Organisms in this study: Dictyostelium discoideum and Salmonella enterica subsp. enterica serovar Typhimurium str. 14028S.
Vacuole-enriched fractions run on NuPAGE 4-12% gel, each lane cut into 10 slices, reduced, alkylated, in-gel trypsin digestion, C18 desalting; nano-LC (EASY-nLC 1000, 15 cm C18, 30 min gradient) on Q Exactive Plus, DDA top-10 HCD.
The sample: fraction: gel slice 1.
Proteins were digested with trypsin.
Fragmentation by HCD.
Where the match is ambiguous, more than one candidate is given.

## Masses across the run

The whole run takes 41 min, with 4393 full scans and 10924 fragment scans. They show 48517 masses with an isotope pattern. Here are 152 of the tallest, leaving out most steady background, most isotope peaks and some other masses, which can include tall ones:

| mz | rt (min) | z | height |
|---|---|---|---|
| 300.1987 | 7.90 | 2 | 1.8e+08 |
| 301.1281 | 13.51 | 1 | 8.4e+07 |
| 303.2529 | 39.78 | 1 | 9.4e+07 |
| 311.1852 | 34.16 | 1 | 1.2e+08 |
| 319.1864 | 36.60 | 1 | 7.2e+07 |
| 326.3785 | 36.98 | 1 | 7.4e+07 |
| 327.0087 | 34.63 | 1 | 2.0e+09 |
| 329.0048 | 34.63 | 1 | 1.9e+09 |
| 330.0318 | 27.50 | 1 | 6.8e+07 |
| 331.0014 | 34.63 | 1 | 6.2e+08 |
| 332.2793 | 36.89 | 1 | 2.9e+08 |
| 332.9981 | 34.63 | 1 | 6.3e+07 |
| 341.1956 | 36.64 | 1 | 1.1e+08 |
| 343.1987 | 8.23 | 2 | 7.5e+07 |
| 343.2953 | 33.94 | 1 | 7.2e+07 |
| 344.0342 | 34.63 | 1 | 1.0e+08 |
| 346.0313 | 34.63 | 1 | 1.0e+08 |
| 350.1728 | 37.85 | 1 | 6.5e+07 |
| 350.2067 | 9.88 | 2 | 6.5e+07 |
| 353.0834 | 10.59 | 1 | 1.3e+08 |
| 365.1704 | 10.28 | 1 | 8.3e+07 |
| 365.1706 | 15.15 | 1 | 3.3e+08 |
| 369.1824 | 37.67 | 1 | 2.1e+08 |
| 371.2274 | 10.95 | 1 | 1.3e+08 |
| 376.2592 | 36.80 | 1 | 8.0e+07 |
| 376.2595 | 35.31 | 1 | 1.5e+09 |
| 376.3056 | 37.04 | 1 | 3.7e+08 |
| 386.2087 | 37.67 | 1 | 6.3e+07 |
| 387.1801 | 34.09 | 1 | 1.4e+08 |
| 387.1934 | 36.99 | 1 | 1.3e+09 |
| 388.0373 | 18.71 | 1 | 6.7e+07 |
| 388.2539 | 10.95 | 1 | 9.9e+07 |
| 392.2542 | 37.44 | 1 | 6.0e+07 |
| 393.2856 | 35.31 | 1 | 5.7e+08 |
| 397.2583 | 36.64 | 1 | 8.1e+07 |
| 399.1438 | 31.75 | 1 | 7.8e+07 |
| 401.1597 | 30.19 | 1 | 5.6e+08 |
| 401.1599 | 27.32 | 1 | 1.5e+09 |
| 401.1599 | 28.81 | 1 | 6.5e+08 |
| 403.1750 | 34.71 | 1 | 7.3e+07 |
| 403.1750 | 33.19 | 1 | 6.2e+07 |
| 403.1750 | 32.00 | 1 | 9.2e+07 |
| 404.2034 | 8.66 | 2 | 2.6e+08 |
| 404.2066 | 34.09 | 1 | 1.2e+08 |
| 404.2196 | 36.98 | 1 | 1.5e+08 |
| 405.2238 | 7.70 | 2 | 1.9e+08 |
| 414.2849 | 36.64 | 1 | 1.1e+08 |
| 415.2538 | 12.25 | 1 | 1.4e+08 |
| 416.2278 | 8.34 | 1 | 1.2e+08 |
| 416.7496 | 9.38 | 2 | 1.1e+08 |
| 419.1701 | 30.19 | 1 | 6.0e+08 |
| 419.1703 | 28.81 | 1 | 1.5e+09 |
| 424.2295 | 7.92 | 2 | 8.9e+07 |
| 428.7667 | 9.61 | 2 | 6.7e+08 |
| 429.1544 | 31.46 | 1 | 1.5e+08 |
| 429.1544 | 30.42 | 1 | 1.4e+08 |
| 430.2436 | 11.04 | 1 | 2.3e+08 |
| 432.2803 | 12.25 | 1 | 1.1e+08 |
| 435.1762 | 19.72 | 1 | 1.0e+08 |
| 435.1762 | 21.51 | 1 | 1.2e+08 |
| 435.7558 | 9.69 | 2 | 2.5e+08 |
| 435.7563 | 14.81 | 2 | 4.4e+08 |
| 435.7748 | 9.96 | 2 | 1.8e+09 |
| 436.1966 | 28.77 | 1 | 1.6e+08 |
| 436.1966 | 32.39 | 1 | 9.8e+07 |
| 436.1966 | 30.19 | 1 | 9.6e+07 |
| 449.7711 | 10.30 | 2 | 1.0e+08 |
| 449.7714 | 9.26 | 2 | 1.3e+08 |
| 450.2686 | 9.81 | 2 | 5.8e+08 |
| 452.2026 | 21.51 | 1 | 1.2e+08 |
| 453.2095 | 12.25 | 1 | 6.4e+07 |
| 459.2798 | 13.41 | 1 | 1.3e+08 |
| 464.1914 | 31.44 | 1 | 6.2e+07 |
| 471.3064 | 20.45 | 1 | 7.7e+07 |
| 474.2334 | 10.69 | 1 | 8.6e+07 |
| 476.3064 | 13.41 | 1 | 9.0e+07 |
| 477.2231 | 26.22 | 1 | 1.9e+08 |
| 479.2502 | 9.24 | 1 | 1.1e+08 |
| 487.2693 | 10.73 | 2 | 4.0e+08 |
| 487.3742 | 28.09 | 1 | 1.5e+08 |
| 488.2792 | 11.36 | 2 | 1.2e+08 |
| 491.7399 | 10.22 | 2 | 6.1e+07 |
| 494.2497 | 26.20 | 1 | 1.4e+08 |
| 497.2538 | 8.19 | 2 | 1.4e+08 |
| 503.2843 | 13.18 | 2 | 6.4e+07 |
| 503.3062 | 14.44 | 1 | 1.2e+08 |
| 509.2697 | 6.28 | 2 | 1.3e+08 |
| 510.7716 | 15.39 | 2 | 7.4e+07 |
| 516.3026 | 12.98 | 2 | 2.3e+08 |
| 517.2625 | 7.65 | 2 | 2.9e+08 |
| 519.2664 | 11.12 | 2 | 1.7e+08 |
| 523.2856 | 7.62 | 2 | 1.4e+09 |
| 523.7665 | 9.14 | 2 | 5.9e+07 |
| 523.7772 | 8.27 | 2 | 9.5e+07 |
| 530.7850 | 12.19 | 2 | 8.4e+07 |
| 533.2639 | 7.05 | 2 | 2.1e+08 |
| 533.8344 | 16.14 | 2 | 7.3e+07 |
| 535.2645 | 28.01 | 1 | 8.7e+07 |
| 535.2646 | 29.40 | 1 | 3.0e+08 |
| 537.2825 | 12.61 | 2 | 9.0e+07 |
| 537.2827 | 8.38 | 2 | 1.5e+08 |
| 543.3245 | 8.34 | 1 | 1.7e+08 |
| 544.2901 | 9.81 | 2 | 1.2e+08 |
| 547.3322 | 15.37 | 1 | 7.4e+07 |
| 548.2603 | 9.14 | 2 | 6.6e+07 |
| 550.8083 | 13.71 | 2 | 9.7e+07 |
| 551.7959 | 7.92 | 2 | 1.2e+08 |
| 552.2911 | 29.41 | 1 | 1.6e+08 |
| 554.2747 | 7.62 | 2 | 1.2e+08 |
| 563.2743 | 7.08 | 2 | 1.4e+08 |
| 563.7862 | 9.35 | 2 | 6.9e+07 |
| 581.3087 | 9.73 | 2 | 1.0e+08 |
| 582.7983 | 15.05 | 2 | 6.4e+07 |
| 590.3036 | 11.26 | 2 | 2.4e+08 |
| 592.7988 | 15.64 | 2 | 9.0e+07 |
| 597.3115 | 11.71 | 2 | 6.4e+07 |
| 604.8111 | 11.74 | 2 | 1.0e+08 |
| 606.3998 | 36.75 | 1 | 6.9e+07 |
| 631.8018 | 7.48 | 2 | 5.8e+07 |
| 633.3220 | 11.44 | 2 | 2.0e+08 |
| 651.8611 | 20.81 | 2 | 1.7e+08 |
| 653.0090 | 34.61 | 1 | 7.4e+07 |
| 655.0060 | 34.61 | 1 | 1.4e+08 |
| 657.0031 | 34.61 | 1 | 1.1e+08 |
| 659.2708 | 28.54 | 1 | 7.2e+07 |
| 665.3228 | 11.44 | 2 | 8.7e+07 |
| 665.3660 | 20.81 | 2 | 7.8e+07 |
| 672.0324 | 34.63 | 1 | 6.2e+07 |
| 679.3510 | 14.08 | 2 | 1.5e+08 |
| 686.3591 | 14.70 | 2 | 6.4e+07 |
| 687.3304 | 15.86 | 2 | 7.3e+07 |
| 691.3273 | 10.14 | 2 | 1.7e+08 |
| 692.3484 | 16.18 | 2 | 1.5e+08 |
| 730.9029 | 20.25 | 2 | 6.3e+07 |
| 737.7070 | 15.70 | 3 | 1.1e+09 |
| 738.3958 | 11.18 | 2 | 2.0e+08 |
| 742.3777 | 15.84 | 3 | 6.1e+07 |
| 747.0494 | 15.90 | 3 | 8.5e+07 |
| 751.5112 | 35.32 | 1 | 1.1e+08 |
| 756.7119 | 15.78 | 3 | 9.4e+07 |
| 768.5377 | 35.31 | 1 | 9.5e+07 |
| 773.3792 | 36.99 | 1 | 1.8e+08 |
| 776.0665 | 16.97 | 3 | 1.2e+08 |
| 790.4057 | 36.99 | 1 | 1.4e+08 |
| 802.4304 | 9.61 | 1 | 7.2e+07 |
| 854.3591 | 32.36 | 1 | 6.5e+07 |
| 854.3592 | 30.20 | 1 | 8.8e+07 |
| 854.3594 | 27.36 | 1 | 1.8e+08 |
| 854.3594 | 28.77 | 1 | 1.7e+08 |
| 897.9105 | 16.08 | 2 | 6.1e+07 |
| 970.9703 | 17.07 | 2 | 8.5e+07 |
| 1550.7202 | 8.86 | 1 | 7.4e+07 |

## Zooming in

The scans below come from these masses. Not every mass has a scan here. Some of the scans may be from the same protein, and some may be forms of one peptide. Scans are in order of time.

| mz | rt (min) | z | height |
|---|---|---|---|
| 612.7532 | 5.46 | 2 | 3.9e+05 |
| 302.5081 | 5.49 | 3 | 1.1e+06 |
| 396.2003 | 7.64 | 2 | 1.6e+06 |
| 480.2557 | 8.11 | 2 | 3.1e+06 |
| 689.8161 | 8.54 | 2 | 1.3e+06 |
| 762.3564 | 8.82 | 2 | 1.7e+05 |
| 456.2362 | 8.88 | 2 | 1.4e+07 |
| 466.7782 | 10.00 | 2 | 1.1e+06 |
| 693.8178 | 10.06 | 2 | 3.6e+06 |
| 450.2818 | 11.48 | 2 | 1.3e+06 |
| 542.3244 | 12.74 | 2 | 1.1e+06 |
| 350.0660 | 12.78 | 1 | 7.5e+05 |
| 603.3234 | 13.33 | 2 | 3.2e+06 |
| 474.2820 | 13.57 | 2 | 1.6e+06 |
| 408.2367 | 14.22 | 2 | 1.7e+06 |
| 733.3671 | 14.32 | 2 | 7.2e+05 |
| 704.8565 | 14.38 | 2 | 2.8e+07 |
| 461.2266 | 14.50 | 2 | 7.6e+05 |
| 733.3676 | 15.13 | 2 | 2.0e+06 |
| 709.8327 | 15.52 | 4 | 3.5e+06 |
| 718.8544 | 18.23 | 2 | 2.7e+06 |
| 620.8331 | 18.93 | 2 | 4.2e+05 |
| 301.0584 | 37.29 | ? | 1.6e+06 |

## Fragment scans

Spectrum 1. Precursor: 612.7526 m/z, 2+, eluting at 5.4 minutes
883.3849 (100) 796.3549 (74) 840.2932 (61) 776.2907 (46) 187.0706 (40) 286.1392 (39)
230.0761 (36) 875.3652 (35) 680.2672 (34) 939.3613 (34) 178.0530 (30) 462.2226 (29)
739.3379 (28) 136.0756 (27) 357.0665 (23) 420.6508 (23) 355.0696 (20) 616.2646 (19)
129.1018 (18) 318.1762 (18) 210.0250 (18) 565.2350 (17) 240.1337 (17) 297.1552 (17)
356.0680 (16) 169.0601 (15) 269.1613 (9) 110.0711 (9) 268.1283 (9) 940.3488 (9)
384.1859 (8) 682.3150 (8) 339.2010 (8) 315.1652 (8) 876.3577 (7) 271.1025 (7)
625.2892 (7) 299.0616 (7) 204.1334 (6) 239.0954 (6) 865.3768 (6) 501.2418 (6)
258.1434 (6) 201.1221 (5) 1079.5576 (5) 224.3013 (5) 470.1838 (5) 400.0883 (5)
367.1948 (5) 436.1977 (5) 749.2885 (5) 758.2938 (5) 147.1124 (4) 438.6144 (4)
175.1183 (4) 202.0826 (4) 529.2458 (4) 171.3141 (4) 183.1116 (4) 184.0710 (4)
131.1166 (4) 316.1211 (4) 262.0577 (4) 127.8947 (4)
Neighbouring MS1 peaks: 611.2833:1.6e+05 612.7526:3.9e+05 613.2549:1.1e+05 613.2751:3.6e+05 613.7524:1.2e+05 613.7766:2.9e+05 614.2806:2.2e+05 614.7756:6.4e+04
Peak identities: y6 (840.2932), y6-CH4SO (776.2907), b2 (187.0706), b3 (286.1392), y7-CH4SO (875.3652), y5 (680.2672), y7 (939.3613), y6 2+ (420.6508), y5-CH4SO (616.2646), y4 (565.2350), b2-H2O (169.0601), b3-H2O (268.1283), y4-CH4SO (501.2418), a3 (258.1434), y7 2+ (470.1838), b4-H2O (367.1948), y3 (436.1977), y1 (175.1183)
Potential peptides:
  EGVVC[+57.0215]DENM[+15.9949]R: secure
Protein: Elongation factor 2 (efbA, P15112)

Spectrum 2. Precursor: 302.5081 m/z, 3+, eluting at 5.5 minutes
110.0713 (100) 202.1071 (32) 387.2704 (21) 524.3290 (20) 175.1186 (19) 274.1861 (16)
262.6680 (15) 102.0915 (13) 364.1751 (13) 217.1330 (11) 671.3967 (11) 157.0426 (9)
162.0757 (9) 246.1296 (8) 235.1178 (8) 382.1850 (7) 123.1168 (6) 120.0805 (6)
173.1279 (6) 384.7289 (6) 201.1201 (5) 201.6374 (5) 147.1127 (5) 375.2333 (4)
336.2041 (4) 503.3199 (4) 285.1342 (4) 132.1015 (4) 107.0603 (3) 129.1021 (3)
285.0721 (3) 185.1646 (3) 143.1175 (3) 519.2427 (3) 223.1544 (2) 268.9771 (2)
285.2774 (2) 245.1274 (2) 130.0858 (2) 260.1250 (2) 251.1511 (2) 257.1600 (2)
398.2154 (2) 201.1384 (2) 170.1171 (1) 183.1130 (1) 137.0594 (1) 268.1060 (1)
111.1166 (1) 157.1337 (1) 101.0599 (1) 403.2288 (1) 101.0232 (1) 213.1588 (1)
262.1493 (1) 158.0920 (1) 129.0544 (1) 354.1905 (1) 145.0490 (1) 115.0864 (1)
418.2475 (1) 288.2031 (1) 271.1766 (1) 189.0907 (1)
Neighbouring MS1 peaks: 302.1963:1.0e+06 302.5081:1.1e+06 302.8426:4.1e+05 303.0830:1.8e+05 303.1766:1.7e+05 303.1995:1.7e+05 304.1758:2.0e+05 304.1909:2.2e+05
Peak identities: imm. H (110.0713), y3 (387.2704), y4 (524.3290), y1 (175.1186), y2 (274.1861), y4 2+ (262.6680), b3-H2O (364.1751), int. PF-CO (217.1330), y5 (671.3967), b2 (235.1178), b3 (382.1850), imm. F (120.0805), y6 2+ (384.7289), y5 2+ (336.2041), int. FH (285.1342), int. IV-CO (185.1646), b4 (519.2427), int. HI-CO (223.1544), int. PF (245.1274), b4 2+ (260.1250), int. HI (251.1511), y2-NH3 (257.1600), int. FHI (398.2154), int. IV (213.1588), y1-NH3 (158.0920), a3 (354.1905)
Potential peptides:
  HPFHIVR: secure
Protein: Cytochrome c oxidase subunit 3 (cox3, O21049)

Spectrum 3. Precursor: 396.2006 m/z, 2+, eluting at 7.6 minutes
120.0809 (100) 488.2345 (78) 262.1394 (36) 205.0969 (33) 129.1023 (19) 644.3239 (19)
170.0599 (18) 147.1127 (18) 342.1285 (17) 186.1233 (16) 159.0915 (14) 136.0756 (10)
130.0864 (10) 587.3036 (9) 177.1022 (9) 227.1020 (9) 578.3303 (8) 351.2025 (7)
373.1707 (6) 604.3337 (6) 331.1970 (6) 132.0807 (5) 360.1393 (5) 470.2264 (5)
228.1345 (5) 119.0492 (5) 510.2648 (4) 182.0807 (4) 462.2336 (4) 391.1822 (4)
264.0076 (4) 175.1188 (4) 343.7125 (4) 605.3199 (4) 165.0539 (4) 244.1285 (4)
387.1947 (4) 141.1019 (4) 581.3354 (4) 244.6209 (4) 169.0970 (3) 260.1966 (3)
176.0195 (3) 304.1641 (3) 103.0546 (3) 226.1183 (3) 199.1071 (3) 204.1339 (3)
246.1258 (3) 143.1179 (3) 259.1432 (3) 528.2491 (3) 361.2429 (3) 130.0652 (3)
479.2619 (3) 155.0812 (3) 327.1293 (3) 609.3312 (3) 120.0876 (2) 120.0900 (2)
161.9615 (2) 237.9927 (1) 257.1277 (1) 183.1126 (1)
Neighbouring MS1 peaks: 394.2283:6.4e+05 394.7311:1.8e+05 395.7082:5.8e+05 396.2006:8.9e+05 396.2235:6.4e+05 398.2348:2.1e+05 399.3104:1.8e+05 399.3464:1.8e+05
Peak identities: imm. F (120.0809), y4 (488.2345), y2 (262.1394), b2 (205.0969), y1-H2O (129.1023), y6 (644.3239), y1 (147.1127), int. PED (342.1285), y1-NH3 (130.0864), y5 (587.3036), a2 (177.1022), int. PE (227.1020), y3-H2O (373.1707), y4-H2O (470.2264), y3 (391.1822), y2-H2O (244.1285), p-H2O 2+ (387.1947), y4 2+ (244.6209), b3 (304.1641), int. PE-CO (199.1071)
Potential peptides:
  FGVPEDK: secure
Protein: Elongation factor 2 (efbA, P15112)

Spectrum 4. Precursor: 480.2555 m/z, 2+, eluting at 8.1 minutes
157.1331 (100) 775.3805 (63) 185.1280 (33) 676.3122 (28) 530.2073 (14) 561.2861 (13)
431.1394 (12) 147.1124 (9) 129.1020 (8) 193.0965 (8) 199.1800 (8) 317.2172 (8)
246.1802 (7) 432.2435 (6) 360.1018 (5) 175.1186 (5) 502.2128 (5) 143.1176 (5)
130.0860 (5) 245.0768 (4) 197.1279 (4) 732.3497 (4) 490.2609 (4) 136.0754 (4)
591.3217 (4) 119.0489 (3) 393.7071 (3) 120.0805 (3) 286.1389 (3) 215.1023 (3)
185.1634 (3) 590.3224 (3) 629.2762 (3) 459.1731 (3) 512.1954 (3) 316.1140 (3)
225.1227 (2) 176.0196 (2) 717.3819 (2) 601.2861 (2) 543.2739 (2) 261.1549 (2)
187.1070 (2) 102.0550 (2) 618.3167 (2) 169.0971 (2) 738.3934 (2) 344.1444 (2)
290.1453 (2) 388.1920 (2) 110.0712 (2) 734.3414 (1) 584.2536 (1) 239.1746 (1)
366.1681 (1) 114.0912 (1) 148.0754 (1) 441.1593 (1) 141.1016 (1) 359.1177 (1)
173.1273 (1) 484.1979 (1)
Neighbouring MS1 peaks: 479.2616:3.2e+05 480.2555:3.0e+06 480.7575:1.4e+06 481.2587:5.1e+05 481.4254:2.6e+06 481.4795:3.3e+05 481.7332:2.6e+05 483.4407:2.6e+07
Peak identities: a2 (157.1331), y7 (775.3805), b2 (185.1280), y6 (676.3122), y5 (561.2861), int. DEDA (431.1394), y1 (147.1124), y1-H2O (129.1020), y3 (317.2172), y2 (246.1802), y4 (432.2435), int. DED (360.1018), y1-NH3 (130.0860), int. DE (245.0768), int. DAV (286.1389), int. VD (215.1023), int. VDED (459.1731), int. EDA (316.1140), y5-H2O (543.2739), int. VD-CO (187.1070), imm. E (102.0550), int. VDE (344.1444), y7 2+ (388.1920)
Potential peptides:
  AIVDEDAVK: secure
Protein: Elongation factor 2 (efbA, P15112)

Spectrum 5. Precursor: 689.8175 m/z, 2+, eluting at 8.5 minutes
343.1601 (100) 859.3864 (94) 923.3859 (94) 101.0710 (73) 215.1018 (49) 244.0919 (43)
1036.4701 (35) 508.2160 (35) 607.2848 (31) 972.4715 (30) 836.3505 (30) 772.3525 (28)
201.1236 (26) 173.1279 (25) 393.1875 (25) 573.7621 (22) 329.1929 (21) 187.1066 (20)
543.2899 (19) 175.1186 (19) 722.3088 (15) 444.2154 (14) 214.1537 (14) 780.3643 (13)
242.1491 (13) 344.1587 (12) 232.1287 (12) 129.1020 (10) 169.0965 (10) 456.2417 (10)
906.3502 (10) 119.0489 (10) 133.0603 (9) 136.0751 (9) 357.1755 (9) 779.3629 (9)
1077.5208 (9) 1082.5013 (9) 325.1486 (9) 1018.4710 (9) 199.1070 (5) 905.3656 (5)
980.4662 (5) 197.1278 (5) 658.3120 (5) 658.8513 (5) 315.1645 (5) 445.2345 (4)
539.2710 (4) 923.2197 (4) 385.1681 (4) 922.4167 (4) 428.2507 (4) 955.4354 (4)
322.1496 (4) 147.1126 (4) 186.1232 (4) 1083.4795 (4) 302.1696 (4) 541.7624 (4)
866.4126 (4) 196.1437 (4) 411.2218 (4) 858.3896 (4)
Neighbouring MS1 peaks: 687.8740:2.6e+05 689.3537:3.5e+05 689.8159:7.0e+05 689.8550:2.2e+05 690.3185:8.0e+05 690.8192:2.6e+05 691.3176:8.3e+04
Peak identities: b3 (343.1601), y8-CH4SO (859.3864), y8 (923.3859), imm. Q (101.0710), b2 (215.1018), int. DQ (244.0919), y9 (1036.4701), y4 (508.2160), y5 (607.2848), y9-CH4SO (972.4715), y7 (836.3505), b7 (772.3525), int. LS (201.1236), int. LS-CO (173.1279), y3 (393.1875), y10-H2O 2+ (573.7621), y3-CH4SO (329.1929), a2 (187.1066), y5-CH4SO (543.2899), y1 (175.1186), y6 (722.3088), y4-CH4SO (444.2154), int. QL-CO (214.1537), int. QL (242.1491), b4 (456.2417), y8-NH3 (906.3502), int. DQL (357.1755), b3-H2O (325.1486), y8-H2O (905.3656), y6-CH4SO (658.3120), a3 (315.1645), a4 (428.2507), y2 (322.1496)
Potential peptides:
  VDQLSNDVN[+0.9840]AM[+15.9949]R: secure
Protein: Major outer membrane lipoprotein Lpp 1 (lpp1, Q7CQN4, Salmonella typhimurium) (or a close relative)

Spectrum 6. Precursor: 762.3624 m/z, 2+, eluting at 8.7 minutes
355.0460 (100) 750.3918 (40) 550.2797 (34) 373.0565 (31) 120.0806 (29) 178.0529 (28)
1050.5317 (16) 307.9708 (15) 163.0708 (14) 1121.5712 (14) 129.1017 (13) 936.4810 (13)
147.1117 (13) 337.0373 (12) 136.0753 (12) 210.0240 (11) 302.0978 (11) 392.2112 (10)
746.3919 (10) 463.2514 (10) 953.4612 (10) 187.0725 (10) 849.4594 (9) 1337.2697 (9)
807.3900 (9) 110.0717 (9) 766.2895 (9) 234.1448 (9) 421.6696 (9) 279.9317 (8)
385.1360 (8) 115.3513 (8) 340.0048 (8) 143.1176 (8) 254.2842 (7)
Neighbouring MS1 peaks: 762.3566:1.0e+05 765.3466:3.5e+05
Peak identities: y8 (750.3918), y6 (550.2797), y11 (1050.5317), y12 (1121.5712), y1-H2O (129.1017), y10 (936.4810), y1 (147.1117), b3 (302.0978), y4 (392.2112), y5 (463.2514), y9 (849.4594), y2 (234.1448), b4-H2O (385.1360)
Potential peptides:
  DGETANSVSISAGTSK: secure
Protein: Glycerophosphocholine acyltransferase 1 (DDB_G0288315, Q54J57)

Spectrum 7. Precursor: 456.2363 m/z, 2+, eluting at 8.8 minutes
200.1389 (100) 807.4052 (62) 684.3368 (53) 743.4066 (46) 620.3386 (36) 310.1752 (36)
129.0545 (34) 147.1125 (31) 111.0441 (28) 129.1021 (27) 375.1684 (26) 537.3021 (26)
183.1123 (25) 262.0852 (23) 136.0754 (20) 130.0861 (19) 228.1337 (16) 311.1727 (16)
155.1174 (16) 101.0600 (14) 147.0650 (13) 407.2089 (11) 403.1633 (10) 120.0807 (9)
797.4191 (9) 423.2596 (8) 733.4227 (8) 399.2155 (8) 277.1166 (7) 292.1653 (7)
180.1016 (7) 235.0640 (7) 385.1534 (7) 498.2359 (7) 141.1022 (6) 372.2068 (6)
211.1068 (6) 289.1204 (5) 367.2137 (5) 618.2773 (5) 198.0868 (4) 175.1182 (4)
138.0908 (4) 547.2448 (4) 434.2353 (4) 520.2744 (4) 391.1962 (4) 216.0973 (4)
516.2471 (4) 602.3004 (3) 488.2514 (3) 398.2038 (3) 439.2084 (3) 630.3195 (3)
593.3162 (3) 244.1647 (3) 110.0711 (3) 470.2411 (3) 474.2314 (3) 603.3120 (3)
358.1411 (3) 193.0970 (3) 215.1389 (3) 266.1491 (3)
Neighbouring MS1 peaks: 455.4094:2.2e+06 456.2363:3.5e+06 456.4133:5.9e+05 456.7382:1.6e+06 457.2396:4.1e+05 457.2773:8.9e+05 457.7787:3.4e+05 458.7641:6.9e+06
Peak identities: a2 (200.1389), y5 (684.3368), y5-CH4SO (620.3386), y2 (310.1752), y1 (147.1125), y1-H2O (129.1021), b3 (375.1684), y4 (537.3021), int. M[+15.9949]N (262.0852), imm. Y (136.0754), y1-NH3 (130.0861), b2 (228.1337), b3-CH4SO (311.1727), y6 (797.4191), y3 (423.2596), y6-CH4SO (733.4227), y6 2+ (399.2155), y2-H2O (292.1653), b2-NH3 (211.1068), y6-CH4SO 2+ (367.2137), y4-NH3 (520.2744), int. NLY (391.1962), b5 (602.3004), int. LM[+15.9949]NL (488.2514), b3-NH3 (358.1411)
Potential peptides:
  NLM[+15.9949]NLYK: secure
Protein: Cytochrome c oxidase subunit 3 (cox3, O21049)

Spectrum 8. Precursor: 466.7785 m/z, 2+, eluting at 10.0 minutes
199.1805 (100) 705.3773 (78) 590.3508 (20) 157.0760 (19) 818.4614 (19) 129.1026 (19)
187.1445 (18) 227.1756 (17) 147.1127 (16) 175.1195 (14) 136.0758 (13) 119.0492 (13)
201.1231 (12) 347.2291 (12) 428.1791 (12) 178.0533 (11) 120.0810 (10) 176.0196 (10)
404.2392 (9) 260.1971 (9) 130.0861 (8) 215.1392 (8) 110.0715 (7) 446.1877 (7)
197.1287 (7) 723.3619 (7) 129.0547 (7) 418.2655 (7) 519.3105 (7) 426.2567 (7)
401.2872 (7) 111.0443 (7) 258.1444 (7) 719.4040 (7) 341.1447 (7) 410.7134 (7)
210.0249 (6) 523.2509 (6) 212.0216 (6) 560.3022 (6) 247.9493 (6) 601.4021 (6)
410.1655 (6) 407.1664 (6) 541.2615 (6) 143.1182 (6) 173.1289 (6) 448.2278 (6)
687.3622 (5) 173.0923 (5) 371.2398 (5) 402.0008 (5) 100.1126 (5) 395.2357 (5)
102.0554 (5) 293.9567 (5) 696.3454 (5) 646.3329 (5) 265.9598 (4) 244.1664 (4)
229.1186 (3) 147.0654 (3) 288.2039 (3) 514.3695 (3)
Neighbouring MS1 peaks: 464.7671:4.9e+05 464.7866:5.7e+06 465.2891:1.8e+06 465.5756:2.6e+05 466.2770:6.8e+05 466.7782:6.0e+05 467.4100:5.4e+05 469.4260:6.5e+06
Peak identities: a2 (199.1805), y7 (705.3773), y6 (590.3508), y8 (818.4614), y1-H2O (129.1026), b2 (227.1756), y1 (147.1127), y4-NH3 2+ (201.1231), y3 (347.2291), y2 (260.1971), y1-NH3 (130.0861), y4 (418.2655), y5 (519.3105), y7-H2O (687.3622), int. AT (173.0923), int. LD (229.1186)
Potential peptides:
  LLDATASIK at M+1: secure
Protein: 5'-3' exoribonuclease (xrn1, Q75JF5)

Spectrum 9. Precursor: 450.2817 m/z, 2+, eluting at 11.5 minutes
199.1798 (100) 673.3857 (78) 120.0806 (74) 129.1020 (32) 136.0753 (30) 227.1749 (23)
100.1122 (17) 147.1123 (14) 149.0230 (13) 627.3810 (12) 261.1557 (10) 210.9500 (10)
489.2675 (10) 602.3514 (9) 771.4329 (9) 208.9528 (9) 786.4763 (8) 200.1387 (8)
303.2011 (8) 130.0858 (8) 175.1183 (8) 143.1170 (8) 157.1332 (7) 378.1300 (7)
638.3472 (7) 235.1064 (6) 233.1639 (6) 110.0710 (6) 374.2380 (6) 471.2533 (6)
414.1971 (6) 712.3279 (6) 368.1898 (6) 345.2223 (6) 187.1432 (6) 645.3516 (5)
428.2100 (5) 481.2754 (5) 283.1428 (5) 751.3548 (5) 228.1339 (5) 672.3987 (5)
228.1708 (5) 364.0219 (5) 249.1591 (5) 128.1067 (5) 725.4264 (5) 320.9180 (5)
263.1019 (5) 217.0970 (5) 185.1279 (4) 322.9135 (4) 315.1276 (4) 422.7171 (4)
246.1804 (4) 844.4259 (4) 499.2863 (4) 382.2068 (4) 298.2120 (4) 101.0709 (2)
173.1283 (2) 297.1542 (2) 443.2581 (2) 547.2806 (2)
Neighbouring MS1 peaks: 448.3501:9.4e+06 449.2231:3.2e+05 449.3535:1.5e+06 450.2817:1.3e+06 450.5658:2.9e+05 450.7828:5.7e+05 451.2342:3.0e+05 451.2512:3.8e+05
Peak identities: a2 (199.1798), y7 (673.3857), y1-H2O (129.1020), b2 (227.1749), y1 (147.1123), y5 (489.2675), y6 (602.3514), y8 (786.4763), y3 (303.2011), y1-NH3 (130.0858), y4 (374.2380), y5-H2O (471.2533), int. AGV (228.1339), y2-H2O (228.1708), y2 (246.1804), b3 (298.2120)
Potential peptides:
  LIAIS[+27.9949]AGVK: probable
Protein: Cytochrome c oxidase subunit 3 (cox3, O21049)

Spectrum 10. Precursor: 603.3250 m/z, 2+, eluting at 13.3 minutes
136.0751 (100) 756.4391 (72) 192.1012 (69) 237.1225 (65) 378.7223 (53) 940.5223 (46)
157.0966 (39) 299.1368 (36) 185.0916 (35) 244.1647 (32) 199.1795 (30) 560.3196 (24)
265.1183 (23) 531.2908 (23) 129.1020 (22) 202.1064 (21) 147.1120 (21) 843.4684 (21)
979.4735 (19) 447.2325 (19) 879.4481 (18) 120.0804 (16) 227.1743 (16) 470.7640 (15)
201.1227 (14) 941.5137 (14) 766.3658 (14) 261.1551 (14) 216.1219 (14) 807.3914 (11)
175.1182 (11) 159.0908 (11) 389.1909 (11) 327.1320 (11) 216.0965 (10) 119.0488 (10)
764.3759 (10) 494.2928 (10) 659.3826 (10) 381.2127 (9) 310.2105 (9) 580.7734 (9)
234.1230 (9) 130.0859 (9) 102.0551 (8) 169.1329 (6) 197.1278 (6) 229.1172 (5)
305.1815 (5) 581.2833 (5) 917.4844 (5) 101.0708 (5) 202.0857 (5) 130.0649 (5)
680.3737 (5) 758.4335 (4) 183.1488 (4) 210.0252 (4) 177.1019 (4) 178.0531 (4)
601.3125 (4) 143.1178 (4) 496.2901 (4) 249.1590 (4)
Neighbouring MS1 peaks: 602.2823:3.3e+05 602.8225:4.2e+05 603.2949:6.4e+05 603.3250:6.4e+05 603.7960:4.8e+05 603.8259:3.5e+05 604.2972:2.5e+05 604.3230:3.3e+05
Peak identities: imm. Y (136.0751), y6 (756.4391), a2 (237.1225), y6 2+ (378.7223), y8 (940.5223), int. PS-CO (157.0966), int. PS (185.0916), y4 (560.3196), b2 (265.1183), y1-H2O (129.1020), y1 (147.1120), y7 (843.4684), y3 (447.2325), y8 2+ (470.7640), y2 (261.1551), imm. W (159.0908), int. PSPVL (494.2928), y5 (659.3826), int. PSPV (381.2127), int. PVL (310.2105), y1-NH3 (130.0859), int. PV-CO (169.1329), int. PV (197.1278), int. PSPVLW (680.3737), int. PVLW (496.2901)
Potential peptides:
  YTPSPVLWNK at M+1: probable
  LLSQYLEDPK: outside chance
The evidence is split between these peptides.

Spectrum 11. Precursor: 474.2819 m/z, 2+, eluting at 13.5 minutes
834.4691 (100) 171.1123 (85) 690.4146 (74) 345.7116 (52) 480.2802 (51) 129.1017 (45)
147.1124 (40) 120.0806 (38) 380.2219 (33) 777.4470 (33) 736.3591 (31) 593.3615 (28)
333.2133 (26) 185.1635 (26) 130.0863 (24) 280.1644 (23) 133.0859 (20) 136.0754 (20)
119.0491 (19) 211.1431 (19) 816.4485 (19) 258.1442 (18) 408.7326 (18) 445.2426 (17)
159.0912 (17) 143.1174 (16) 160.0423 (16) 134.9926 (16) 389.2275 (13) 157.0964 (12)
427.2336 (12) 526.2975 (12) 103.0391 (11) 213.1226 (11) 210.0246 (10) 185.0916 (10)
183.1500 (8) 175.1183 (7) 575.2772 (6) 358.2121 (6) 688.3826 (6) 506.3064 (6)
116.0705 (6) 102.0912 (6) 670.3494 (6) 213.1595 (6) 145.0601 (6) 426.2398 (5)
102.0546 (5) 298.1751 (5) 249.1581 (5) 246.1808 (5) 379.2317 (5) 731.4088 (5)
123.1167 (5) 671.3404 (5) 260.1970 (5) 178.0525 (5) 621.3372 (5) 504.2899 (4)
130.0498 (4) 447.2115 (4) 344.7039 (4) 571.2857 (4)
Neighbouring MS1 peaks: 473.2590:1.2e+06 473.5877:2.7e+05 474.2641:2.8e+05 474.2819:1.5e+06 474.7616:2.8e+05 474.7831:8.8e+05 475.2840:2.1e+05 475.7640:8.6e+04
Peak identities: y8 (834.4691), b2 (171.1123), y6 (690.4146), y6 2+ (345.7116), y4 (480.2802), y1-H2O (129.1017), y1 (147.1124), imm. F (120.0806), y7-H2O 2+ (380.2219), y7 (777.4470), y5 (593.3615), y3 (333.2133), y1-NH3 (130.0863), int. SPL-H2O (280.1644), int. PL (211.1431), b3 (258.1442), y8-H2O 2+ (408.7326), int. SPLF (445.2426), a2 (143.1174), y7 2+ (389.2275), int. SP-CO (157.0964), int. SP (185.0916), int. PL-CO (183.1500), int. PLF (358.2121), int. GS (145.0601), int. SPL (298.1751), y2 (246.1808)
Potential peptides:
  IGSPLFSVK: secure
Protein: Elongation factor 2 (efbA, P15112)

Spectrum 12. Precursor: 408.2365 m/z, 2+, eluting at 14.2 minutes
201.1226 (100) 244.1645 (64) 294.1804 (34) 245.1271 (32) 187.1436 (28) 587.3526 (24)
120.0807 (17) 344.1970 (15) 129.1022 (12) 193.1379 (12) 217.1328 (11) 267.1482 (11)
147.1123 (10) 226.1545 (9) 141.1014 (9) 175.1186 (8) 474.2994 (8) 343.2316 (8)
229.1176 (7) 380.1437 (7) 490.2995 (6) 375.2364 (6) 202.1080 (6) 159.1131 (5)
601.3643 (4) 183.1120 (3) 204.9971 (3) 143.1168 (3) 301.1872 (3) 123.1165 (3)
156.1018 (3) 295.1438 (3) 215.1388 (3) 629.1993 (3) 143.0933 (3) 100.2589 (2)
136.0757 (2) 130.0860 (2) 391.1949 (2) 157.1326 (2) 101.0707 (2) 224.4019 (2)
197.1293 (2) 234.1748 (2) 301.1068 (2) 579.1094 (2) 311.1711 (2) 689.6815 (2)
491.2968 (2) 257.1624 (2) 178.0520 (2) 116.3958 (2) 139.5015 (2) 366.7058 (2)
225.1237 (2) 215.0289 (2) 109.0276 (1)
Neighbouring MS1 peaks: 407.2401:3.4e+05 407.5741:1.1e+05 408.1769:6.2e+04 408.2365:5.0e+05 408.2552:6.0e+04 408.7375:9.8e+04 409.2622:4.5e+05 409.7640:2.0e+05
Peak identities: a2 (201.1226), y2 (244.1645), y5 2+ (294.1804), int. PF (245.1271), y5 (587.3526), imm. F (120.0807), int. PFV (344.1970), y1-H2O (129.1022), int. PF-CO (217.1328), y1 (147.1123), y2-H2O (226.1545), y3 (343.2316), b2 (229.1176), y4 (490.2995), y1-NH3 (130.0860), int. VP (197.1293)
Potential peptides:
  DIPFVPK: probable
Protein: Transmembrane protein (DDB_G0267664, Q55GI0)

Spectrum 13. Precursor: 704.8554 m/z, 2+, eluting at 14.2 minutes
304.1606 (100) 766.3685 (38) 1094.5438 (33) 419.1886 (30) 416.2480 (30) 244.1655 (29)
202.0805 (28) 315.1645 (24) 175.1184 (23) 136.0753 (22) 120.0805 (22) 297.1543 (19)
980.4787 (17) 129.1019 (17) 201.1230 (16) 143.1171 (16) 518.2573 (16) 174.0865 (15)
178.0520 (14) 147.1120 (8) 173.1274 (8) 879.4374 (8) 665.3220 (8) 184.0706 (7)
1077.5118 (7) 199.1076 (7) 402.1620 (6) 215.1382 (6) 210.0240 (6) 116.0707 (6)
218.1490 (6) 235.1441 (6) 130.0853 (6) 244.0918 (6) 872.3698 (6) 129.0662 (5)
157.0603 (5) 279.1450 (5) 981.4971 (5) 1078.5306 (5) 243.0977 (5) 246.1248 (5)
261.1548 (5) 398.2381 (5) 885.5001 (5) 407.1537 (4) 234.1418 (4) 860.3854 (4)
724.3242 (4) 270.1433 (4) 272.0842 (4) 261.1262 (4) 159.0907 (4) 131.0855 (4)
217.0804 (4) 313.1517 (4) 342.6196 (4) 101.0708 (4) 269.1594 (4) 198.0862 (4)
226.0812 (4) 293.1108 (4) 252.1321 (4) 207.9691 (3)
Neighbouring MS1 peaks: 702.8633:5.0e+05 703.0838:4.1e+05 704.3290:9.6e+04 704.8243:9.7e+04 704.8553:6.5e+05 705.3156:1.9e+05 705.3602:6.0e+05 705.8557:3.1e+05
Peak identities: y2 (304.1606), y6 (766.3685), y9 (1094.5438), y3 (419.1886), b2 (202.0805), b3 (315.1645), y1 (175.1184), imm. F (120.0805), b3-H2O (297.1543), int. SI (201.1230), y4 (518.2573), a2 (174.0865), int. SI-CO (173.1274), y5 (665.3220), b2-H2O (184.0706), y9-NH3 (1077.5118), y3-NH3 (402.1620), int. TL (215.1382)
Potential peptides:
  NSINTLTFVDER: secure
Protein: Cytochrome c oxidase subunit 3 (cox3, O21049)

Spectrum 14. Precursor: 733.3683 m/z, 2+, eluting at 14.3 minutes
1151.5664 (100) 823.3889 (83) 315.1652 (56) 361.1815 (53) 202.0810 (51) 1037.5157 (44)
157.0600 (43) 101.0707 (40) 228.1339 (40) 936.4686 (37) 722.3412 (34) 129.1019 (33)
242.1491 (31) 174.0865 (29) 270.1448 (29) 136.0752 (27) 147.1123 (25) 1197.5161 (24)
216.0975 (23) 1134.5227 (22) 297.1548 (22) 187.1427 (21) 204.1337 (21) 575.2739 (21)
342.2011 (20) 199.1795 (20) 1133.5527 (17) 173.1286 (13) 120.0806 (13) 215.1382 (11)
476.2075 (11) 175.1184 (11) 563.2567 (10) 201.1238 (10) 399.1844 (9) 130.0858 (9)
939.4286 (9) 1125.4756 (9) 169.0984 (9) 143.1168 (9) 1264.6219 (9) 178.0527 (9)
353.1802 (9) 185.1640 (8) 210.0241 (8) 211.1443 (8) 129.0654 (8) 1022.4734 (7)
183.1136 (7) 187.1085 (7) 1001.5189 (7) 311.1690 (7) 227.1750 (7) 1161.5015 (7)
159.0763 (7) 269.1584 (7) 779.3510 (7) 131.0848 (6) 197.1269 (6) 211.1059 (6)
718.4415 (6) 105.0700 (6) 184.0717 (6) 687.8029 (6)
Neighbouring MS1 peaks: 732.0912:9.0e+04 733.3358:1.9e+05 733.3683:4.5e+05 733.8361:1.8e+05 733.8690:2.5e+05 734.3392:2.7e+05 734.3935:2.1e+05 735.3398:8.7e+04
Compared with scan 13, the neutral mass is about 57.03 Da heavier. The peaks in common include that scan's b2, b3 and y1. Moved by the same mass: that scan's y2 to 361.1815, y3 to 476.2075, y4 to 575.2739, y5 to 722.3412, y6 to 823.3889.
Peak identities: y9 (1151.5664), y6 (823.3889), b3 (315.1652), y2 (361.1815), b2 (202.0810), y8 (1037.5157), int. IN (228.1339), y7 (936.4686), y5 (722.3412), a2 (174.0865), int. NT (216.0975), y9-NH3 (1134.5227), b3-H2O (297.1548), int. TL-CO (187.1427), y4 (575.2739), y9-H2O (1133.5527), int. SI-CO (173.1286), imm. F (120.0806), int. TL (215.1382), y3 (476.2075), y1 (175.1184), int. SI (201.1238), int. SI-H2O (183.1136), int. TL-H2O (197.1269), b2-H2O (184.0717)
Potential peptides:
  NSINTLTFVDE[+57.0215]R: favoured
Protein: Cytochrome c oxidase subunit 3 (cox3, O21049), if the peptide is right

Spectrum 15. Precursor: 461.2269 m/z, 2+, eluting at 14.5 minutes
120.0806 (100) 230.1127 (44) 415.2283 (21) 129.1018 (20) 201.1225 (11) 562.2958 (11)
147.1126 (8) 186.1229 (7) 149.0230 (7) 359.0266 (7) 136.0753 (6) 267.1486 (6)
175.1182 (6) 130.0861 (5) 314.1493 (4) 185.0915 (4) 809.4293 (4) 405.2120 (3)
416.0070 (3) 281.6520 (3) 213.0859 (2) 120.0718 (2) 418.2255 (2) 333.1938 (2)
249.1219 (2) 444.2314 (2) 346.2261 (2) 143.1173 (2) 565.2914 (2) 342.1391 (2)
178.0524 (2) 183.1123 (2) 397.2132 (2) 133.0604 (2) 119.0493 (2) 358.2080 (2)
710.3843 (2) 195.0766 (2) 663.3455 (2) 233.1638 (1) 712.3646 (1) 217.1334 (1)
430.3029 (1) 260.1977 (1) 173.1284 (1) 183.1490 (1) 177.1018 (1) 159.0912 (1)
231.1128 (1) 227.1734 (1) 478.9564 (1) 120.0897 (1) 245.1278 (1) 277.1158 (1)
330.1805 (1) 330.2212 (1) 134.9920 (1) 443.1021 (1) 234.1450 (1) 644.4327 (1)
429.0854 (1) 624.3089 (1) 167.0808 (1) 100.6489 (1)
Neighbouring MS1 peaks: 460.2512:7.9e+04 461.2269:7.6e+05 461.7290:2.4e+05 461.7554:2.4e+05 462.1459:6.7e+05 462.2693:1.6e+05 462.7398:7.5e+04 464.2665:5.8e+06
Peak identities: imm. F (120.0806), y2 (230.1127), y4 (415.2283), y5 (562.2958), int. GK (186.1229), a2 (185.0915), y5 2+ (281.6520), b2 (213.0859), int. FGK (333.1938), int. TF (249.1219), y1 (133.0604), y3 (358.2080), b2-H2O (195.0766), int. TF-H2O (231.1128)
Potential peptides:
  [-17.0265]-QTFFGKPN: favoured
Protein: Uncharacterized protein (DDB_G0285811, Q54MP3), if the peptide is right

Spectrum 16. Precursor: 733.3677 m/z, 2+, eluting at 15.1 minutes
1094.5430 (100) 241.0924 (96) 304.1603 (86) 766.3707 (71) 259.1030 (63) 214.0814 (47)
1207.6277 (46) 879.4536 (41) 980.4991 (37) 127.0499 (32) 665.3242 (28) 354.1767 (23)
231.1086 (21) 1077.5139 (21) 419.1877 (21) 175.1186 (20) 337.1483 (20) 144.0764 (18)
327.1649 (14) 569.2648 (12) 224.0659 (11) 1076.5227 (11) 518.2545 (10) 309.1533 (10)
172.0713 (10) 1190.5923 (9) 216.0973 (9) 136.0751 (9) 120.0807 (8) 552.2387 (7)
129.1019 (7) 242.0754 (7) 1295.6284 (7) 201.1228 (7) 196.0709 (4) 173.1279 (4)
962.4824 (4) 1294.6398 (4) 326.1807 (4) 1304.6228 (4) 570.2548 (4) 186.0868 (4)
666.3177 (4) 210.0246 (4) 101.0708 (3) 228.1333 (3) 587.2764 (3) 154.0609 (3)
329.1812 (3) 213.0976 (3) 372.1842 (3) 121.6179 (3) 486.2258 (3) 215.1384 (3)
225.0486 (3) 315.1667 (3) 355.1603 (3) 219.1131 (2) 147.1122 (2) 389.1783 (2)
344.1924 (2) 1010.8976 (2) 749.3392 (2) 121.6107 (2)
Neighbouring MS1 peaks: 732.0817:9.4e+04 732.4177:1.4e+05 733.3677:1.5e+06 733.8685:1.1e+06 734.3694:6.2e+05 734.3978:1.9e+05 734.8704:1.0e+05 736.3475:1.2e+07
Against scan 13, this peptide measures about 57.02 Da heavier. Recurring here: scan 13's y1, y2, y3, y4, y5, y6 and y9. Shifted by that mass: scan 13's b2 to 259.1030, b3 to 372.1842.
Peak identities: y9 (1094.5430), b2-H2O (241.0924), y2 (304.1603), y6 (766.3707), b2 (259.1030), y10 (1207.6277), y7 (879.4536), y8 (980.4991), y5 (665.3242), b3-H2O (354.1767), a2 (231.1086), y9-NH3 (1077.5139), y3 (419.1877), y1 (175.1186), a1 (144.0764), b5-H2O (569.2648), y4 (518.2545), b1 (172.0713), y10-NH3 (1190.5923), int. NT (216.0973), imm. F (120.0807), b2-NH3 (242.0754), int. SI (201.1228), int. SI-CO (173.1279), y8-H2O (962.4824), b5-NH3 (570.2548), int. IN (228.1333), b5 (587.2764), int. INT (329.1812), b3 (372.1842), b4 (486.2258), int. TL (215.1384), int. SIN (315.1667), b3-NH3 (355.1603), a3 (344.1924), y6-NH3 (749.3392)
Potential peptides:
  [+57.0215]-NSINTLTFVDER: probable
Protein: Cytochrome c oxidase subunit 3 (cox3, O21049)

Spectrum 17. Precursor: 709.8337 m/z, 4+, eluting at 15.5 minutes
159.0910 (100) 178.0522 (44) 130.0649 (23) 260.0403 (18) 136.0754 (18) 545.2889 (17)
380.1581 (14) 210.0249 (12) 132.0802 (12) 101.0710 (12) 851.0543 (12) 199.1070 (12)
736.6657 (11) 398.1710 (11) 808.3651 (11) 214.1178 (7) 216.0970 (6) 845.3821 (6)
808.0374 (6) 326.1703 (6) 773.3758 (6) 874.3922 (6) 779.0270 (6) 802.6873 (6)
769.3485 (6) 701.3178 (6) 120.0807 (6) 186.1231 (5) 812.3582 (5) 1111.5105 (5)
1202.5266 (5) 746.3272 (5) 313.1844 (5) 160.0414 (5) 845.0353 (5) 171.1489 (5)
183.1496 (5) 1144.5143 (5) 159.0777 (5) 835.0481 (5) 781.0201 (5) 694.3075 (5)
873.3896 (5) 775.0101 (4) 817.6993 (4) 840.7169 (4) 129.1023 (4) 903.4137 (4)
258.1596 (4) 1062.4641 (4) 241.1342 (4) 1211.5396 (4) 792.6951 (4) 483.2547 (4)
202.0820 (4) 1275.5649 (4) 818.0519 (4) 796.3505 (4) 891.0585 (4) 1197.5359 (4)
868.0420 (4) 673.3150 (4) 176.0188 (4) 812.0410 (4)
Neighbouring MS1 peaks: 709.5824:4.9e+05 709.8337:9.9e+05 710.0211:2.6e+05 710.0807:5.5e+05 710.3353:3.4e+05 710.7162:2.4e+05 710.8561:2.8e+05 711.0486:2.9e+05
Peak identities: no assignments
Potential peptides: not identified

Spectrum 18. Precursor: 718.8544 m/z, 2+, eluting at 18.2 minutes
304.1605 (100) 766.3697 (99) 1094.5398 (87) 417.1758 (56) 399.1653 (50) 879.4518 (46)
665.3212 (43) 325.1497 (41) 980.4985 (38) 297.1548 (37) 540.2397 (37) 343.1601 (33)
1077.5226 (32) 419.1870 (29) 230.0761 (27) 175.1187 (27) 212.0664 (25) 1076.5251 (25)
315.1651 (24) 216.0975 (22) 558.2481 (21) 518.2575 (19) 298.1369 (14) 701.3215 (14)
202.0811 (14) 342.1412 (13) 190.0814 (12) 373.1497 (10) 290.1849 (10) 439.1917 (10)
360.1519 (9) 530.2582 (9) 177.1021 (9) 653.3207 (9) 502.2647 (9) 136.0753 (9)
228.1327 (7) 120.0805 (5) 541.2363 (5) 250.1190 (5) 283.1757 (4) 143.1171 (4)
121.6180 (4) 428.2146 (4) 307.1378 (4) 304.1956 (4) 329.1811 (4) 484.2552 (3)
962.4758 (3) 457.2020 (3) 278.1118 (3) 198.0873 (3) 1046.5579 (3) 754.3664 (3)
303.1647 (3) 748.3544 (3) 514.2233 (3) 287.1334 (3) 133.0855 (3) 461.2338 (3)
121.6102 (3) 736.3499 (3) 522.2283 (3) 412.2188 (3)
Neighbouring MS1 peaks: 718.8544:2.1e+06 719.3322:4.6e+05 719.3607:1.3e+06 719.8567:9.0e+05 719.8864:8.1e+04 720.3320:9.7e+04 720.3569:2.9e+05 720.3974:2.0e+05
Relative to scan 13, this peptide measures about 28.00 Da heavier. The peaks in common include scan 13's y1, y2, y3, y4, y5, y6 and y9. Shifted by that mass: scan 13's b2 to 230.0761, b3 to 343.1601.
Peak identities: y2 (304.1605), y6 (766.3697), y9 (1094.5398), y7 (879.4518), y5 (665.3212), b3-H2O (325.1497), y8 (980.4985), b5-H2O (540.2397), b3 (343.1601), y9-NH3 (1077.5226), y3 (419.1870), b2 (230.0761), y1 (175.1187), b2-H2O (212.0664), y9-H2O (1076.5251), a3 (315.1651), int. NT (216.0975), b5 (558.2481), y4 (518.2575), a2 (202.0811), b4-H2O (439.1917), a5 (530.2582), b6-H2O (653.3207), int. IN (228.1327), imm. F (120.0805), int. INT (329.1811), b4 (457.2020), int. NT-H2O (198.0873), b7-H2O (754.3664), y6-H2O (748.3544), y2-NH3 (287.1334)
Potential peptides:
  [+27.9949]-NSINTLTFVDER: probable
Protein: Cytochrome c oxidase subunit 3 (cox3, O21049)

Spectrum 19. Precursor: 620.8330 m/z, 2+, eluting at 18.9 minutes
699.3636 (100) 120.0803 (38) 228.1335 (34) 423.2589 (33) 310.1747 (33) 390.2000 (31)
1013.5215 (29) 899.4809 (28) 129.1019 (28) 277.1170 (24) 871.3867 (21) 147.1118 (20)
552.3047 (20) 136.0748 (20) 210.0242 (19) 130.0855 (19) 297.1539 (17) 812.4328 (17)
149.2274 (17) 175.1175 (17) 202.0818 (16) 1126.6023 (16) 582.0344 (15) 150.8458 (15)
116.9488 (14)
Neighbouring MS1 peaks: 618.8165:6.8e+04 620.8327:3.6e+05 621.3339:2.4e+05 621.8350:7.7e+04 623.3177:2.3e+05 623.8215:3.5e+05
Peak identities: y5 (699.3636), imm. F (120.0803), b3 (228.1335), y3 (423.2589), y2 (310.1747), int. IFE (390.2000), y8 (1013.5215), y7 (899.4809), y1-H2O (129.1019), int. FE (277.1170), y1 (147.1118), y4 (552.3047), imm. Y (136.0748), y1-NH3 (130.0855), int. NS (202.0818), y9 (1126.6023)
Potential peptides:
  GGLNSIFELYK: secure
Protein: 5'-3' exoribonuclease (xrn1, Q75JF5)

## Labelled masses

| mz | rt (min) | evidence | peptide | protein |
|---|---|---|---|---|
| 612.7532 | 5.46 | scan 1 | EGVVC[+57.0215]DENM[+15.9949]R | efbA |
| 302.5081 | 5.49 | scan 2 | HPFHIVR | cox3 |
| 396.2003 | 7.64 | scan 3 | FGVPEDK | efbA |
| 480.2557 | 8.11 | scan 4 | AIVDEDAVK | efbA |
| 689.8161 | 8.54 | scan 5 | VDQLSNDVN[+0.9840]AM[+15.9949]R | lpp1 (or a close relative) |
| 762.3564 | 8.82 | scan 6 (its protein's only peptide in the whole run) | DGETANSVSISAGTSK | Glycerophosphocholine acyltransferase 1 (Q54J57) (rests on one peptide) |
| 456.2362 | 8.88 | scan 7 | NLM[+15.9949]NLYK | cox3 |
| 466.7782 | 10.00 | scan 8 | LLDATASIK at M+1 | xrn1 |
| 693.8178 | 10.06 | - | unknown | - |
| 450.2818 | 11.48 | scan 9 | LIAIS[+27.9949]AGVK | cox3 |
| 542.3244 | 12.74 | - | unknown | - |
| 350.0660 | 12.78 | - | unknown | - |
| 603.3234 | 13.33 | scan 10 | YTPSPVLWNK at M+1 | - |
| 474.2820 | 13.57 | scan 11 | IGSPLFSVK | efbA |
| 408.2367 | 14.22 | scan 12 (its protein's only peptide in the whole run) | DIPFVPK | Transmembrane protein (Q55GI0) (rests on one peptide) |
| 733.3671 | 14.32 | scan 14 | NSINTLTFVDE[+57.0215]R (uncertain) | cox3, if the peptide is right |
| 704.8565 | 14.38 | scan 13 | NSINTLTFVDER | cox3 |
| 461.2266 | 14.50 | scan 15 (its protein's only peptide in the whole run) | [-17.0265]-QTFFGKPN (uncertain) | Uncharacterized protein (Q54MP3), if the peptide is right (rests on one peptide) |
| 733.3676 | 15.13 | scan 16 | [+57.0215]-NSINTLTFVDER | cox3 |
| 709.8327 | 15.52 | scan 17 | unknown | - |
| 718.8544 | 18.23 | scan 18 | [+27.9949]-NSINTLTFVDER | cox3 |
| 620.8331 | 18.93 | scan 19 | GGLNSIFELYK | xrn1 |
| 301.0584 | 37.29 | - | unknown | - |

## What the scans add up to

- Scans 1, 3, 4 and 11: 4 peptides of Elongation factor 2 (efbA, P15112). These scans cover residues 231-237, 285-293, 672-681 and 760-768 of its 839 residues.
- Scans 2, 7, 9, 13, 16 and 18: 4 peptides of Cytochrome c oxidase subunit 3 (cox3, O21049). These scans cover residues 61-67, 226-232, 235-246 and 266-274 of its 435 residues. Scan 14 may belong here too.
- Scans 8 and 19: 2 peptides of 5'-3' exoribonuclease (xrn1, Q75JF5). These scans cover residues 294-304 and 559-567 of its 1749 residues.